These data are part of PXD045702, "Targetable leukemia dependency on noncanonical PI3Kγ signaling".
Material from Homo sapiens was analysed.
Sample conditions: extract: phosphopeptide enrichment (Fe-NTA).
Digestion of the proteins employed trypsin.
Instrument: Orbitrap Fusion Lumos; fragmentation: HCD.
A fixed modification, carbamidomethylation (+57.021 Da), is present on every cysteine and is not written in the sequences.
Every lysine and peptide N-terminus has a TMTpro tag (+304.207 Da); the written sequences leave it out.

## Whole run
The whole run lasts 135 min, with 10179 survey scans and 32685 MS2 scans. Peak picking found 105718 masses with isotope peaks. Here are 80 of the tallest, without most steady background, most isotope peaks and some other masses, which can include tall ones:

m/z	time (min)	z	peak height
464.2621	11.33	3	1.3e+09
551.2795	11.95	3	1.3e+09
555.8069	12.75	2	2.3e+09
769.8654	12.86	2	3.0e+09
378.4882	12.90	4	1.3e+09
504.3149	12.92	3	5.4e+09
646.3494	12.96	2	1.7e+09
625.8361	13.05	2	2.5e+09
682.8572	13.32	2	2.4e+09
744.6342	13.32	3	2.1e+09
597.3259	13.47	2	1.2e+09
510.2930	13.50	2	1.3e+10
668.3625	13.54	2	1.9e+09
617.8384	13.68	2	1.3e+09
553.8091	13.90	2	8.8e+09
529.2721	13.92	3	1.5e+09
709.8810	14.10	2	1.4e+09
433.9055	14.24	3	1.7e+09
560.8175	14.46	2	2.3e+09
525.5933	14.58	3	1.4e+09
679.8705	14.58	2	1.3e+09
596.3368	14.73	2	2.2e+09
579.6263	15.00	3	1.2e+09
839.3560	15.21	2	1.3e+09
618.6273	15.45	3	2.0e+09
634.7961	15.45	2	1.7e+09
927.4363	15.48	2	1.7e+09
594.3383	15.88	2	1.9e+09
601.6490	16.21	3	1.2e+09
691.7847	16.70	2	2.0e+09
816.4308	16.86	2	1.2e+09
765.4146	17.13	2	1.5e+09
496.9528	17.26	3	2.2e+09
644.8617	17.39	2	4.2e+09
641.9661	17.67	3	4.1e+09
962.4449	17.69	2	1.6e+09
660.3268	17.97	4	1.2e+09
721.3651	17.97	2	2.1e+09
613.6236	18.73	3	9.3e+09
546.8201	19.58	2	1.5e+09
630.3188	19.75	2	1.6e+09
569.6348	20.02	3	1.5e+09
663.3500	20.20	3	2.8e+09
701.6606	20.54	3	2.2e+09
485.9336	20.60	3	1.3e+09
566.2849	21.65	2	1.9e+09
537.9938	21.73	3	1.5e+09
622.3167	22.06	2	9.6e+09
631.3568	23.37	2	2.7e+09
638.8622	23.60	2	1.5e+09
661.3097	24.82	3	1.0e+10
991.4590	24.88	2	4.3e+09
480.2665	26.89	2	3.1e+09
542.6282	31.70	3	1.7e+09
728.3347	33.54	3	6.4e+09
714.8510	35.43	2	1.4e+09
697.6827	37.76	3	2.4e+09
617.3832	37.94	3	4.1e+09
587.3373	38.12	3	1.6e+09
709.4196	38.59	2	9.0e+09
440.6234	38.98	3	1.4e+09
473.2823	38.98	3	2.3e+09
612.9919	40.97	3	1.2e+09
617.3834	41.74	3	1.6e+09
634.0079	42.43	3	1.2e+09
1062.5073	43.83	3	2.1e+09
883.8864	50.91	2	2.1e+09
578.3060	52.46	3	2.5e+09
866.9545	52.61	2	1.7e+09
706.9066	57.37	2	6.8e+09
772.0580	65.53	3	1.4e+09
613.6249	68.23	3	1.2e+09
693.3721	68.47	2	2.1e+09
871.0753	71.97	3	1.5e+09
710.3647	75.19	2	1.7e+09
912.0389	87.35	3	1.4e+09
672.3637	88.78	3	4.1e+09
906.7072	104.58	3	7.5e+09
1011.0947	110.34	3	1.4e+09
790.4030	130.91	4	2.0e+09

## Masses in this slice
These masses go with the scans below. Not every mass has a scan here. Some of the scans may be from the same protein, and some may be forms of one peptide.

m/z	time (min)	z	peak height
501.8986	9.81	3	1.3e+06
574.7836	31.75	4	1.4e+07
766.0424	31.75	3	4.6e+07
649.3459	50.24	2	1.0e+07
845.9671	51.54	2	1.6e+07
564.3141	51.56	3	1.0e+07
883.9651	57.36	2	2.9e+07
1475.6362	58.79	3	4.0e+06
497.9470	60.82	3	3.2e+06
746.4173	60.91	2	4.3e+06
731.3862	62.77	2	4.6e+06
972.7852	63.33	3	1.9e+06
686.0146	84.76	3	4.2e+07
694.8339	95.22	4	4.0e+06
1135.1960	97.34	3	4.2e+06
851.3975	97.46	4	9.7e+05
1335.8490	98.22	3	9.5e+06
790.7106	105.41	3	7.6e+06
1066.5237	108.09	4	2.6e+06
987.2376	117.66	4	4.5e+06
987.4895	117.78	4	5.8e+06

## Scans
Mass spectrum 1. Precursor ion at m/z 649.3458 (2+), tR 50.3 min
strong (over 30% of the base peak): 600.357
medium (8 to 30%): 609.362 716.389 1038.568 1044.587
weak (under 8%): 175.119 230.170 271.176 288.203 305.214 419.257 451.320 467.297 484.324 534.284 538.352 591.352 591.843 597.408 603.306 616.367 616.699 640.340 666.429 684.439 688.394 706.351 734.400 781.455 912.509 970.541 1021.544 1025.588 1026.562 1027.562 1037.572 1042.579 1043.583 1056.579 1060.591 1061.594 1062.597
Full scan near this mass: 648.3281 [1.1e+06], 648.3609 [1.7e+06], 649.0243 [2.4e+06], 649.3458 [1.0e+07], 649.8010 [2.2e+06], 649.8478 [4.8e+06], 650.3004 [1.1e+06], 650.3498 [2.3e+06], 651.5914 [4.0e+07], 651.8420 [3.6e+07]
Fragment assignments: 175.119: y1 | 271.176: y2-NH3 | 288.203: y2 | 305.214: cleaved tag | 419.257: b1 | 467.297: y4-NH3 | 484.324: y4 | 534.284: b2 | 597.408: y5 | 600.357: precursor-H3PO4^2 | 603.306: b3-H3PO4 | 640.340: precursor-H2O^2 | 666.429: y6-H3PO4 | 716.389: b4-H3PO4 | 781.455: y7-H3PO4 | 912.509: b6-H3PO4 | 1025.588: b7-H3PO4
Match: NDS(+79.97)LPVLR
Match confidence: 99%
Source protein: Isoform 5 of Mitochondrial fission factor (MFF, Q9GZY8-5)

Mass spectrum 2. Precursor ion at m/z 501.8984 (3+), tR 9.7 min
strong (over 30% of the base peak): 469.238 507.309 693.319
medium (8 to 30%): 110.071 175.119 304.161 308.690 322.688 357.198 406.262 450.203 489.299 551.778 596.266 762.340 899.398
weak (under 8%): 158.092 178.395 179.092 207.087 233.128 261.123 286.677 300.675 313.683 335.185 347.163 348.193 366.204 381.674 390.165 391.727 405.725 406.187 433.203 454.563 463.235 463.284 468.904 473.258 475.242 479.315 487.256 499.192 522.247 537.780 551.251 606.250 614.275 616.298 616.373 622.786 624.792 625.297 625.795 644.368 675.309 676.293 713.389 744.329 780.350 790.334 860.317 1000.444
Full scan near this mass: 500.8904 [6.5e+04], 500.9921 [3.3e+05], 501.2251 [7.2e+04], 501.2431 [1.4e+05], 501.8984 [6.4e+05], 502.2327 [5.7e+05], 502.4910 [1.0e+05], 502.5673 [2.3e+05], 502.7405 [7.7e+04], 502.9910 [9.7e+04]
Fragment assignments: 110.071: immonium H | 158.092: y1-NH3 | 175.119: y1 | 233.128: internal PY-CO | 261.123: internal PY | 304.161: y2 | 313.683: b3-H2O^2 | 322.688: b3^2 | 347.163: y5^2 | 357.198: b4-H3PO4^2 | 381.674: y6-H3PO4^2 | 390.165: internal PYE | 405.725: b5-H3PO4^2 | 406.187: b4^2 | 406.262: b1 | 433.203: y3 | 450.203: y7-H3PO4^2 | 469.238: precursor-H3PO4^3 | 479.315: a2 | 487.256: b6-H3PO4^2 | 489.299: b2-H2O | 499.192: y7^2 | 507.309: b2 | 551.778: b7-H3PO4^2 | 596.266: y4 | 616.298: b8-H3PO4^2 | 616.373: a3 | 644.368: b3 | 675.309: y5-H2O | 676.293: y5-NH3 | 693.319: y5 | 713.389: b4-H3PO4 | 762.340: y6-H3PO4 | 860.317: y6 | 899.398: y7-H3PO4 | 1000.444: y8-H3PO4
Match: TTHS(+79.97)PYEER
Match confidence: 99%
Source protein: Putative RNA-binding protein 15B (RBM15B, Q8NDT2)

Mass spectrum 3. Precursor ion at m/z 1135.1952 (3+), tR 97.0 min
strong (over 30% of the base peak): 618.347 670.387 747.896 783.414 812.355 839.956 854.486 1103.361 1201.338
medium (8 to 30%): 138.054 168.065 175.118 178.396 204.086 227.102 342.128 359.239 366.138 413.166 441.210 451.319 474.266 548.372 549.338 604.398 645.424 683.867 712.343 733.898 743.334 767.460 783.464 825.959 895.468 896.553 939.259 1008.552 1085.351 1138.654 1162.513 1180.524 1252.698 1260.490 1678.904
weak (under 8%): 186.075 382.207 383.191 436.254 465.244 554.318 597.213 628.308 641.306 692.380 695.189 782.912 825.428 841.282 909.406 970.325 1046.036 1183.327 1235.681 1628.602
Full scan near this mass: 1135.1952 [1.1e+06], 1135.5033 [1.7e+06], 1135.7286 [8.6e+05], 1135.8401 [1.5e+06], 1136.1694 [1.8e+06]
Fragment assignments: 175.118: y1 | 359.239: y3 | 383.191: internal PVDA | 465.244: b1 | 474.266: y4 | 628.308: b2 | 670.387: y6 | 743.334: b3 | 783.464: y7 | 812.355: b4-H3PO4 | 896.553: y8 | 909.406: b5-H3PO4 | 1138.654: y10 | 1180.524: b8-H3PO4 | 1235.681: y11-NH3 | 1252.698: y11 | 1260.490: b8-H2O
Match: CYDS(+79.97)PPSSPEMNNSSINNQLLPVDAIR via the M+1 peak
Match confidence: 95%
Source protein: Protein PALS2 (PALS2, Q9NZW5)

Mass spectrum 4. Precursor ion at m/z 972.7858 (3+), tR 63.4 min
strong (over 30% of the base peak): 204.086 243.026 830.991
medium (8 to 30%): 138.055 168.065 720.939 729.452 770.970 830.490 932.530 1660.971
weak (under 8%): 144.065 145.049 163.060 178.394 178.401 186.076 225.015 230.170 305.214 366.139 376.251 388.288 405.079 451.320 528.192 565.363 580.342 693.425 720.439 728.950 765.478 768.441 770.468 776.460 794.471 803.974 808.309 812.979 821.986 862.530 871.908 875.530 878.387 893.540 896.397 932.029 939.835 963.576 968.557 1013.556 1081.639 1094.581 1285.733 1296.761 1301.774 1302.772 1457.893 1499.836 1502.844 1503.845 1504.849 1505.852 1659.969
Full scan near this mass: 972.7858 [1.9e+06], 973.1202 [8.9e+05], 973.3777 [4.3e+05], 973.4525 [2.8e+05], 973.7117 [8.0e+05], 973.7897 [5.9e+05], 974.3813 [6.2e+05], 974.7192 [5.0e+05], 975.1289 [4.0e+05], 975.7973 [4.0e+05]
Fragment assignments: none
Match: none found

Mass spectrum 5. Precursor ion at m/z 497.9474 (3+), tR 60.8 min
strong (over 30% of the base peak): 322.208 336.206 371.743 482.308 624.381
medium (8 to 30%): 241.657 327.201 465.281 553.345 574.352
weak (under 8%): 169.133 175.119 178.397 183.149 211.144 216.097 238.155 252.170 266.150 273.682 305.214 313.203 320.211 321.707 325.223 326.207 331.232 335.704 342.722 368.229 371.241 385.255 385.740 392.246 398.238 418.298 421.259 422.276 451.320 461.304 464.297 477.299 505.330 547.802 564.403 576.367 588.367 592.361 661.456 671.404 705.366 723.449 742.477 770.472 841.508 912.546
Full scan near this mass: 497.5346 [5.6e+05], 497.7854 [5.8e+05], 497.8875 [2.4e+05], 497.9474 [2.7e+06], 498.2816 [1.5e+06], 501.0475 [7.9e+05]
Fragment assignments: 175.119: y1 | 241.657: y4^2 | 266.150: internal APP | 305.214: cleaved tag | 368.229: y3-NH3 | 385.255: y3 | 392.246: b1 | 464.297: y4-H2O | 482.308: y4 | 505.330: b2 | 553.345: y5 | 574.352: b3-H3PO4 | 624.381: y6 | 671.404: b4-H3PO4 | 723.449: y7 | 770.472: b5-H3PO4 | 841.508: b6-H3PO4 | 912.546: b7-H3PO4
Match: SLS(+79.97)PVAAPPLR
Match confidence: 99%
Source protein: Putative RNA-binding protein 15B (RBM15B, Q8NDT2)

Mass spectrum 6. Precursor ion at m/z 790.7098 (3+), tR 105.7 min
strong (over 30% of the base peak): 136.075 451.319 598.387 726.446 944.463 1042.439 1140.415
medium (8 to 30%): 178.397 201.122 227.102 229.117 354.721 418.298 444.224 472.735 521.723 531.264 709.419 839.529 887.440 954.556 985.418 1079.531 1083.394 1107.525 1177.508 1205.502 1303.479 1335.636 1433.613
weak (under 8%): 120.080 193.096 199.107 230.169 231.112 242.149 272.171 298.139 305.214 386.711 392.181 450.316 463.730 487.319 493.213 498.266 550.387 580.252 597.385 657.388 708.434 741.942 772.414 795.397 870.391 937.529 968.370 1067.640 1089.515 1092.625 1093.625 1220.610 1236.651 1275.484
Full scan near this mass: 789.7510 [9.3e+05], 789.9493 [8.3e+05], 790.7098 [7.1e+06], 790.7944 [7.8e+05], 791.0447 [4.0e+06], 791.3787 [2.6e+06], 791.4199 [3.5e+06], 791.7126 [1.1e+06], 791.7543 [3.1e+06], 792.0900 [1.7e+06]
Fragment assignments: 120.080: immonium F | 136.075: immonium Y | 201.122: internal ID-CO | 229.117: internal ID | 242.149: internal LQ | 305.214: cleaved tag | 392.181: internal YID | 418.298: b1 | 451.319: y1 | 487.319: b2-H3PO4 | 598.387: y2 | 708.434: y3-H2O | 709.419: y3-NH3 | 726.446: y3 | 839.529: y4 | 870.391: b5-H3PO4 | 937.529: y5-NH3 | 954.556: y5 | 968.370: b5 | 985.418: b6-H3PO4 | 1042.439: b7-H3PO4 | 1067.640: y6 | 1083.394: b6 | 1140.415: b7 | 1205.502: b8-H3PO4 | 1275.484: a8 | 1303.479: b8 | 1433.613: b10-H3PO4
Match: LS(+79.97)S(+79.97)TDDGYIDLQFK
Match confidence: 70%
Next best: LS(+79.97)ST(+79.97)DDGYIDLQFK, 20%; LSS(+79.97)T(+79.97)DDGYIDLQFK, 10%
Source protein: Transmembrane protein 230 (TMEM230, Q96A57)

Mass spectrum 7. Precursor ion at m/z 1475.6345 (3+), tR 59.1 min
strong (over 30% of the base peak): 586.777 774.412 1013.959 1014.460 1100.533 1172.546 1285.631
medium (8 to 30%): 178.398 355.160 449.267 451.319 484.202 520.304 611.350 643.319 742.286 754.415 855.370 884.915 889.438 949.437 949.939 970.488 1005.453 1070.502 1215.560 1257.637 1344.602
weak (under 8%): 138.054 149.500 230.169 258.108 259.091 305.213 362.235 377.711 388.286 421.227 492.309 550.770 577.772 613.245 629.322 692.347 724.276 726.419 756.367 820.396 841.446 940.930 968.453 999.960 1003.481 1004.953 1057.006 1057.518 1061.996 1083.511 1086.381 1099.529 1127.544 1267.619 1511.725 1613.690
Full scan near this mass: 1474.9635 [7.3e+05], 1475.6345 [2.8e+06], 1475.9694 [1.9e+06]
Fragment assignments: 258.108: internal EQ | 259.091: internal EE | 305.213: cleaved tag | 355.160: internal PEQ | 362.235: b1 | 377.711: b5^2 | 421.227: b6^2 | 449.267: b2 | 451.319: y1 | 484.202: internal PEQE | 492.309: a3 | 520.304: b3 | 550.770: y6^2 | 577.772: b9-H2O^2 | 586.777: b9^2 | 611.350: y2 | 613.245: internal PEQEE | 643.319: b10^2 | 726.419: a5 | 742.286: internal PEQEEE | 754.415: b5 | 756.367: b12^2 | 774.412: y3 | 820.396: b13^2 | 841.446: b6 | 884.915: b14^2 | 889.438: y4 | 940.930: b15-NH3^2 | 949.437: b15^2 | 949.939: b15^2 isotope | 970.488: b7 | 1003.481: y5 | 1004.953: b16-H2O^2 | 1005.453: b16-NH3^2 | 1013.959: b16^2 | 1014.460: b16^2 isotope | 1057.518: b8 | 1061.996: b17-NH3^2 | 1070.502: b17^2 | 1083.511: y6-NH3 | 1100.533: y6 | 1172.546: b9 | 1215.560: y7 | 1257.637: a10 | 1267.619: b10-H2O | 1285.631: b10 | 1344.602: y8 | 1511.725: b12
Match: GSAPHSESDLPEQEEEILGS(+79.97)DDDEQEDPNDYCK via the M+2 peak
Match confidence: 95%
Source protein: SRSF protein kinase 1 (SRPK1, Q96SB4)

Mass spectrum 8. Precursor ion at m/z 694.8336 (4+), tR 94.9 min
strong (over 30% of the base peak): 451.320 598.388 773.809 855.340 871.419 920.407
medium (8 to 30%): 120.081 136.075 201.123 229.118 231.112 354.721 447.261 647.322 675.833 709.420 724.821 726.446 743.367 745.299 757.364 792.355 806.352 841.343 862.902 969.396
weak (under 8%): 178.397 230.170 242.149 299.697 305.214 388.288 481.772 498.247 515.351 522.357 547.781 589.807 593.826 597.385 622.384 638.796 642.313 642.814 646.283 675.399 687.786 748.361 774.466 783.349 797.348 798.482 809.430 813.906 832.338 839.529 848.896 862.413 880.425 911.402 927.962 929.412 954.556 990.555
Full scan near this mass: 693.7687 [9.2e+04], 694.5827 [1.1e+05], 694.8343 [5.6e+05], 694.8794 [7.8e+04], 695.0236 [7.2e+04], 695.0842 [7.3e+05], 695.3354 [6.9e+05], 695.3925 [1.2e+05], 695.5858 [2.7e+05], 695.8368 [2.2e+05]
Fragment assignments: 120.081: immonium F | 136.075: immonium Y | 201.123: internal ID-CO | 229.118: internal ID | 242.149: internal LQ | 299.697: y2^2 | 305.214: cleaved tag | 447.261: b5-H3PO4^2 | 451.320: y1 | 598.388: y2 | 638.796: b8-H3PO4^2 | 687.786: b8^2 | 709.420: y3-NH3 | 724.821: b10-H3PO4^2 | 726.446: y3 | 745.299: b9^2 | 773.809: b10^2 | 806.352: b11-H3PO4^2 | 839.529: y4 | 855.340: b11^2 | 862.902: b12-H3PO4^2 | 920.407: b13-H3PO4^2 | 954.556: y5 | 969.396: b13^2
Match: YSRLS(+79.97)S(+79.97)TDDGYIDLQFK
Match confidence: 40%
Next best: YS(+79.97)RLSS(+79.97)TDDGYIDLQFK, 25%; YSRLS(+79.97)ST(+79.97)DDGYIDLQFK, 15%; YS(+79.97)RLSST(+79.97)DDGYIDLQFK, 10%
Source protein: Transmembrane protein 230 (TMEM230, Q96A57)

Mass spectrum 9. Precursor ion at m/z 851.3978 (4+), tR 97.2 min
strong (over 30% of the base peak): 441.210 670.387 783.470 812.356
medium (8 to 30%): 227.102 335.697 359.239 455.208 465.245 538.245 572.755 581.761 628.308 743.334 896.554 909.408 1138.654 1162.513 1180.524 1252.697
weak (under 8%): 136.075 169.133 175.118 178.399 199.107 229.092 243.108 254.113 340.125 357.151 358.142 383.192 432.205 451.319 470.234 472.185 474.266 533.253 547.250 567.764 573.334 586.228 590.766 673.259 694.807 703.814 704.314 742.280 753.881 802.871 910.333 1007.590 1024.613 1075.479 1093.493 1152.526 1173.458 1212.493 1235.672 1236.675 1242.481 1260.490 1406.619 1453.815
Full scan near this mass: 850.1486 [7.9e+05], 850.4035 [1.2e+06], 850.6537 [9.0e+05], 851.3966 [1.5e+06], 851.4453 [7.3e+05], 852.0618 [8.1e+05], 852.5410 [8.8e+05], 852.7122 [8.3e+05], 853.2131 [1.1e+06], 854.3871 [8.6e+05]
Fragment assignments: 136.075: immonium Y | 175.118: y1 | 199.107: internal PE-CO | 227.102: internal PE | 229.092: internal NN | 243.108: internal NQ | 335.697: y6^2 | 357.151: internal NNQ | 358.142: internal PEM | 359.239: y3 | 383.192: internal PVDA | 465.245: b1 | 470.234: internal INNQ | 472.185: internal PEMN | 474.266: y4 | 573.334: y5 | 586.228: internal PEMNN | 628.308: b2 | 670.387: y6 | 673.259: internal PEMNNS | 743.334: b3 | 783.470: y7 | 812.356: b4-H3PO4 | 896.554: y8 | 909.408: b5-H3PO4 | 910.333: b4 | 1007.590: y9-NH3 | 1024.613: y9 | 1093.493: b7-H3PO4 | 1138.654: y10 | 1173.458: b7-H2O | 1180.524: b8-H3PO4 | 1235.672: y11-NH3 | 1236.675: y11-NH3 isotope | 1252.697: y11 | 1260.490: b8-H2O | 1406.619: b10-H3PO4
Match: CYDS(+79.97)PPSSPEMNNSSINNQLLPVDAIR
Match confidence: 99%
Source protein: Protein PALS2 (PALS2, Q9NZW5)

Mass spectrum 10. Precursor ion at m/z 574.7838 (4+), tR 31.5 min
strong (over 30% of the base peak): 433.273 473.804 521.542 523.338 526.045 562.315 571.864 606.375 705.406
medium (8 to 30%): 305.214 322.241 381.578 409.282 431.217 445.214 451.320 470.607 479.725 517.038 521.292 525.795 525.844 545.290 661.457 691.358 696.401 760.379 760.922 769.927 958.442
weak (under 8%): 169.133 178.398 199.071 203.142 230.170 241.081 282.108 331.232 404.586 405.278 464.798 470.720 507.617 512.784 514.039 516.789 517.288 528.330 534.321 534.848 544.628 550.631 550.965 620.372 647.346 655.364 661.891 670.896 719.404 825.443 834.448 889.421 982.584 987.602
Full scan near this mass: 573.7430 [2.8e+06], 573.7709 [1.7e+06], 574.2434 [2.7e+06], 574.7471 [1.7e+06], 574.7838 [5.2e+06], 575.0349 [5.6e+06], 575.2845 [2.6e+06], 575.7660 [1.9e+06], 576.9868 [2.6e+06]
Fragment assignments: 305.214: cleaved tag | 331.232: y3^2 | 381.578: y7^3 | 405.278: a1 | 409.282: y4^2 | 433.273: b1 | 451.320: y1 | 464.798: y5-H2O^2 | 473.804: y5^2 | 523.338: y6^2 | 534.321: a2 | 545.290: b2-NH3 | 562.315: b2 | 571.864: y7^2 | 606.375: y8-H3PO4^2 | 655.364: y8^2 | 661.457: y3 | 670.896: y9-H3PO4^2 | 691.358: b3 | 760.379: b4-H3PO4 | 889.421: b5-H3PO4
Match: QEES(+79.97)ES(+79.97)PVERPLK
Match confidence: 99%
Source protein: SRSF protein kinase 1 (SRPK1, Q96SB4)

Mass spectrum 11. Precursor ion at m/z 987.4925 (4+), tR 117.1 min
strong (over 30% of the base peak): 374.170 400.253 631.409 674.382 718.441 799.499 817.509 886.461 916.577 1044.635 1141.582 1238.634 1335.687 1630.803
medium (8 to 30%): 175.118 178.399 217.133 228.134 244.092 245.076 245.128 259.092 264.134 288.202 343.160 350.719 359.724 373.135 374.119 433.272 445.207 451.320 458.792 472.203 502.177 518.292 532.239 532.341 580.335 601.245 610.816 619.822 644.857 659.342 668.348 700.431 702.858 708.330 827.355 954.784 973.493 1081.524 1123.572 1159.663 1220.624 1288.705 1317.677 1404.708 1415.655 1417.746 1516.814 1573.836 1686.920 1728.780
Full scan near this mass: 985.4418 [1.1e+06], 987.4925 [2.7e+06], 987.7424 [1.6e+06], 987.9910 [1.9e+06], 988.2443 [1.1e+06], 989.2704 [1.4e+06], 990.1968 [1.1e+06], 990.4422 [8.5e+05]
Fragment assignments: 175.118: y1 | 217.133: internal PF-CO | 228.134: internal VQ | 244.092: internal QD | 245.076: internal DE | 245.128: internal PF | 259.092: internal EE | 288.202: y2 | 343.160: internal VQD | 373.135: internal QDE | 374.119: internal DEE | 374.170: internal PFE | 433.272: b1 | 445.207: internal PFEA | 472.203: internal VQDE | 502.177: internal QDEE | 518.292: y4 | 532.239: internal PFEAS | 532.341: b2 | 610.816: y12-H2O^2 | 619.822: y12^2 | 631.409: b3 | 659.342: y13-H2O^2 | 668.348: y13^2 | 674.382: y6 | 700.431: b4-H2O | 702.858: y14-H3PO4^2 | 718.441: b4 | 799.499: b5-H2O | 817.509: b5 | 886.461: y8 | 916.577: b6 | 973.493: y9 | 1044.635: b7 | 1081.524: y21-H3PO4^2 | 1123.572: y11-H2O | 1141.582: y11 | 1159.663: b8 | 1220.624: y12-H2O | 1238.634: y12 | 1288.705: b9 | 1317.677: y13-H2O | 1335.687: y13 | 1404.708: y14-H3PO4 | 1417.746: b10 | 1516.814: b11 | 1573.836: b12 | 1630.803: y16-H3PO4 | 1686.920: b13 | 1728.780: y16
Match: QVVSVVQDEEVGLPFEASPES(+79.97)PPPASPDGVTEIR via the M+1 peak
Match confidence: 98%
Source protein: Protein Niban 2 (NIBAN2, Q96TA1)

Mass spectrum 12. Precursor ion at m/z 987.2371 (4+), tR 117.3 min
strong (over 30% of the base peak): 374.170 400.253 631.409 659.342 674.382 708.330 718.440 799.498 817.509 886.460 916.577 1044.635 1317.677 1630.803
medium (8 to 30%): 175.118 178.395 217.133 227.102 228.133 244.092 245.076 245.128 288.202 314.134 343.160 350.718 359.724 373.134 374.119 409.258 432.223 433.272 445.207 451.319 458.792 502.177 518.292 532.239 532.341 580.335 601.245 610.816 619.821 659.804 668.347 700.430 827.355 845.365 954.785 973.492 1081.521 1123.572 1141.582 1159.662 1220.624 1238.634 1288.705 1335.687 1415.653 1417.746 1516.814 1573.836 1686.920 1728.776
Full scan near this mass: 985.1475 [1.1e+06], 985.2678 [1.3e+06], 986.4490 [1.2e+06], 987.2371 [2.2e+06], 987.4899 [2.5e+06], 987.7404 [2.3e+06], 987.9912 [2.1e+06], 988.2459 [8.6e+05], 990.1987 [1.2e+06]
Fragment assignments: 175.118: y1 | 217.133: internal PF-CO | 227.102: internal PE | 228.133: internal VQ | 244.092: internal QD | 245.076: internal DE | 245.128: internal PF | 288.202: y2 | 314.134: internal SPE | 343.160: internal VQD | 373.134: internal QDE | 374.119: internal DEE | 374.170: internal PFE | 433.272: b1 | 445.207: internal PFEA | 502.177: internal QDEE | 518.292: y4 | 532.239: internal PFEAS | 532.341: b2 | 610.816: y12-H3PO4^2 | 631.409: b3 | 659.342: y13-H3PO4^2 | 659.804: y12^2 | 674.382: y6 | 700.430: b4-H2O | 708.330: y13^2 | 718.440: b4 | 799.498: b5-H2O | 817.509: b5 | 886.460: y8 | 916.577: b6 | 1044.635: b7 | 1081.521: y21-H3PO4^2 | 1123.572: y11-H3PO4 | 1159.662: b8 | 1220.624: y12-H3PO4 | 1288.705: b9 | 1317.677: y13-H3PO4 | 1415.653: y13 | 1417.746: b10 | 1516.814: b11 | 1573.836: b12 | 1630.803: y16-H3PO4 | 1686.920: b13 | 1728.776: y16
Match: QVVSVVQDEEVGLPFEASPESPPPAS(+79.97)PDGVTEIR
Match confidence: 75%
Next best: QVVSVVQDEEVGLPFEASPES(+79.97)PPPASPDGVTEIR, 20%
Source protein: Protein Niban 2 (NIBAN2, Q96TA1)

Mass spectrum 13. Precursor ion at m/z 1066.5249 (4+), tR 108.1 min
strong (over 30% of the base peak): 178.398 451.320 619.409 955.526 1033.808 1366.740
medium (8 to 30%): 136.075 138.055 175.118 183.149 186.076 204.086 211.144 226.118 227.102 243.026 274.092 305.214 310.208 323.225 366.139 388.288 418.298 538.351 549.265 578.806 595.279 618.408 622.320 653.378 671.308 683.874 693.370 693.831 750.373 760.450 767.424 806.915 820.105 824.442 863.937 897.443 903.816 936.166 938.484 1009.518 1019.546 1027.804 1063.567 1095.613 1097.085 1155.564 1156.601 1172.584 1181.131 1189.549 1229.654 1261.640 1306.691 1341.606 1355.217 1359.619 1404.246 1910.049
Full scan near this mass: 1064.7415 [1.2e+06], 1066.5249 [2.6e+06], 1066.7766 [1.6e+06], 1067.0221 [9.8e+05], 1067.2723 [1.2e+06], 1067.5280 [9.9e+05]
Fragment assignments: 136.075: immonium Y | 305.214: cleaved tag | 451.320: y1 | 549.265: internal PPAPAD | 578.806: y7^2 | 595.279: b9^2 | 683.874: y9^2 | 820.105: y20^3 | 903.816: y23^3 | 936.166: y24^3 | 955.526: y14^2 | 1019.546: y6 | 1097.085: y17^2 | 1156.601: y7 | 1181.131: y19^2 | 1189.549: b9 | 1229.654: y20^2 | 1306.691: y22^2 | 1355.217: y23^2 | 1359.619: b11-H3PO4 | 1366.740: y9 | 1910.049: y14
Match: RSSSSS(+79.97)AAAST(+79.97)PPPGPPAPADPLGYLPLHGGYQYK
Match confidence: 15%
Next best: RSSSS(+79.97)SAAAST(+79.97)PPPGPPAPADPLGYLPLHGGYQYK, 15%; RSSS(+79.97)SSAAAST(+79.97)PPPGPPAPADPLGYLPLHGGYQYK, 10%; RS(+79.97)SSSSAAAST(+79.97)PPPGPPAPADPLGYLPLHGGYQYK, 10%
Source protein: Putative RNA-binding protein 15B (RBM15B, Q8NDT2), if the peptide is right

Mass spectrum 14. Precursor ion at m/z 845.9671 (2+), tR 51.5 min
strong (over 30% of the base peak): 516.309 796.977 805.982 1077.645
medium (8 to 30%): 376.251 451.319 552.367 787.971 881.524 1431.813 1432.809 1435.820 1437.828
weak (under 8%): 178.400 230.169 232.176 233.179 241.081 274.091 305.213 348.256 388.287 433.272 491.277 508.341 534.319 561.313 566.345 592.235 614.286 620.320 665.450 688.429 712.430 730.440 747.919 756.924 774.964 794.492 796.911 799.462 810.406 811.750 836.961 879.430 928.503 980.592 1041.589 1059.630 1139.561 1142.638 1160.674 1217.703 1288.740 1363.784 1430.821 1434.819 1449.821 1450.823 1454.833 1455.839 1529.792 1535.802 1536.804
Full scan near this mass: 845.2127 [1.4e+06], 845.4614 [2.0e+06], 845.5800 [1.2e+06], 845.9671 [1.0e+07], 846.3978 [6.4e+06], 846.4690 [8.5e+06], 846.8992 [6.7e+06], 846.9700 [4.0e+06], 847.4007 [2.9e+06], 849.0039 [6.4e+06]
Fragment assignments: 305.213: cleaved tag | 348.256: a1 | 376.251: b1 | 433.272: b2 | 451.319: y1 | 516.309: b3-H3PO4 | 552.367: y2 | 614.286: b3 | 665.450: y3 | 712.430: b5-H3PO4 | 794.492: y4 | 796.977: precursor-H3PO4^2 | 799.462: b6-H3PO4 | 810.406: b5 | 836.961: precursor-H2O^2 | 879.430: b6-H2O | 881.524: y5 | 928.503: b7-H3PO4 | 980.592: y6 | 1041.589: b8-H3PO4 | 1059.630: y7-H2O | 1077.645: y7 | 1139.561: b8 | 1142.638: b9-H3PO4 | 1160.674: y8-H3PO4 | 1217.703: y9-H3PO4
Match: AGT(+79.97)PVSELTK
Match confidence: 99%
Source protein: NEDD4-binding protein 1 (N4BP1, O75113)

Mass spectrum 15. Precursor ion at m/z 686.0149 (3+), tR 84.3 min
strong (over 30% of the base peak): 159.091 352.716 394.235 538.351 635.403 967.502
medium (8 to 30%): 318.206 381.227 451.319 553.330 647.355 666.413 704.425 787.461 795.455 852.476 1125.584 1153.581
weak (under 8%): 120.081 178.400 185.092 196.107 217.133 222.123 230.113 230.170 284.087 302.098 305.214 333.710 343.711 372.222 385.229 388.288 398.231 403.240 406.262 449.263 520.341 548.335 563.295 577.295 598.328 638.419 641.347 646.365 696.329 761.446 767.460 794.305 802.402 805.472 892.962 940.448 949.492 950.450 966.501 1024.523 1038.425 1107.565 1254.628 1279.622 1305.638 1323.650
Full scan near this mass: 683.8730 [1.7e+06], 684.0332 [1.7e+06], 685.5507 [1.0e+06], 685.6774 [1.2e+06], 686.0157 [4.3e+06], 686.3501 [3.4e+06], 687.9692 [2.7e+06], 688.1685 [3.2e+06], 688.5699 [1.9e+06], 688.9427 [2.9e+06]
Fragment assignments: 120.081: immonium F | 159.091: immonium W | 185.092: internal PS | 284.087: internal EGD-H2O | 302.098: internal EGD | 305.214: cleaved tag | 318.206: y3^2 | 352.716: y4-H3PO4^2 | 403.240: y5-H3PO4^2 | 406.262: b1 | 451.319: y1 | 520.341: y2-H2O | 538.351: y2 | 553.330: b2 | 635.403: y3 | 638.419: a3 | 666.413: b3 | 704.425: y4-H3PO4 | 767.460: a4 | 795.455: b4 | 802.402: y4 | 805.472: y5-H3PO4 | 852.476: b5 | 949.492: b6-H2O | 967.502: b6 | 1125.584: a7 | 1153.581: b7 | 1254.628: b8 | 1323.650: b9-H3PO4
Match: TFLEGDWTS(+79.97)PSK
Match confidence: 99%
Source protein: Putative RNA-binding protein 15B (RBM15B, Q8NDT2)

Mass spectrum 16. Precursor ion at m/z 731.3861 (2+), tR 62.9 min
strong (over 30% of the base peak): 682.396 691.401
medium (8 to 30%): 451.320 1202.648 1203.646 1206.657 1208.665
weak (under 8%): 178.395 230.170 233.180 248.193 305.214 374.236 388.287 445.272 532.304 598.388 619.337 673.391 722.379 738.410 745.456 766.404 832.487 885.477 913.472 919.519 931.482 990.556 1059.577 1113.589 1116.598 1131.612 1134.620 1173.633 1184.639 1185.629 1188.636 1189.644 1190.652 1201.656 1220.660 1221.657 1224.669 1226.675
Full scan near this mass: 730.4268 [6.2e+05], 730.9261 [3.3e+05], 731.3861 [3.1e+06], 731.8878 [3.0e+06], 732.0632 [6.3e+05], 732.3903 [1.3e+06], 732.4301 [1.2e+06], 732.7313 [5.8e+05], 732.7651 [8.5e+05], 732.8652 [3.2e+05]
Fragment assignments: 305.214: cleaved tag | 445.272: b2-H3PO4 | 451.320: y1 | 532.304: b3-H3PO4 | 598.388: y2 | 619.337: b4-H3PO4 | 682.396: precursor-H3PO4^2 | 722.379: precursor-H2O^2 | 745.456: y3 | 766.404: b5-H3PO4 | 832.487: y4 | 913.472: b6-H3PO4 | 919.519: y5 | 990.556: y6
Match: S(+79.97)ASSFFK
Match confidence: 99%
Source protein: 40S small subunit processome assembly factor 1 (FSAF1, Q8NDD1)

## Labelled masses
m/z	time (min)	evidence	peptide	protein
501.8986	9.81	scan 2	TTHS(+79.97)PYEER	RBM15B
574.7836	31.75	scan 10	QEES(+79.97)ES(+79.97)PVERPLK	SRPK1
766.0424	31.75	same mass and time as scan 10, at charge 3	QEES(+79.97)ES(+79.97)PVERPLK	SRPK1
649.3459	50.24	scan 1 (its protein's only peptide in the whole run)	NDS(+79.97)LPVLR	MFF (rests on one peptide)
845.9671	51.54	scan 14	AGT(+79.97)PVSELTK	N4BP1
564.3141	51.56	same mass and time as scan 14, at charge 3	AGT(+79.97)PVSELTK	N4BP1
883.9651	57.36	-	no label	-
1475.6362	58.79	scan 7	GSAPHSESDLPEQEEEILGS(+79.97)DDDEQEDPNDYCK via the M+2 peak	SRPK1
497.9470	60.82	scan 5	SLS(+79.97)PVAAPPLR	RBM15B
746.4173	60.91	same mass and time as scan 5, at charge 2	SLS(+79.97)PVAAPPLR	RBM15B
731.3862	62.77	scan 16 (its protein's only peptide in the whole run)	S(+79.97)ASSFFK	FSAF1 (rests on one peptide)
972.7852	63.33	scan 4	no label	-
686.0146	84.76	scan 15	TFLEGDWTS(+79.97)PSK	RBM15B
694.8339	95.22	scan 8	YSRLS(+79.97)S(+79.97)TDDGYIDLQFK (site uncertain)	TMEM230
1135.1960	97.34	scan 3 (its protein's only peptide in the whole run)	CYDS(+79.97)PPSSPEMNNSSINNQLLPVDAIR via the M+1 peak	PALS2 (rests on one peptide)
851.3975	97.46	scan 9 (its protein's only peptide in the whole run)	CYDS(+79.97)PPSSPEMNNSSINNQLLPVDAIR	PALS2 (rests on one peptide)
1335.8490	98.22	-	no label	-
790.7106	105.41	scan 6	LS(+79.97)S(+79.97)TDDGYIDLQFK (site uncertain)	TMEM230
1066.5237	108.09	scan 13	RSSSSS(+79.97)AAAST(+79.97)PPPGPPAPADPLGYLPLHGGYQYK (only a guess)	RBM15B, if the peptide is right
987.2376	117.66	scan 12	QVVSVVQDEEVGLPFEASPESPPPAS(+79.97)PDGVTEIR (site uncertain)	NIBAN2
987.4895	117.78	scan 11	QVVSVVQDEEVGLPFEASPES(+79.97)PPPASPDGVTEIR via the M+1 peak	NIBAN2

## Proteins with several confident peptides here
- Scans 2, 5 and 15: 3 peptides of Putative RNA-binding protein 15B (RBM15B, Q8NDT2). These scans cover residues 265-275, 544-555 and 606-614 of its 890 residues. Scan 13 may belong here too.
- Scans 6 and 8: 2 peptides of Transmembrane protein 230 (TMEM230, Q96A57). These scans cover residues 19-35 of its 120 residues.
- Scans 7 and 10: 2 peptides of SRSF protein kinase 1 (SRPK1, Q96SB4). These scans cover residues 32-64 and 306-318 of its 655 residues.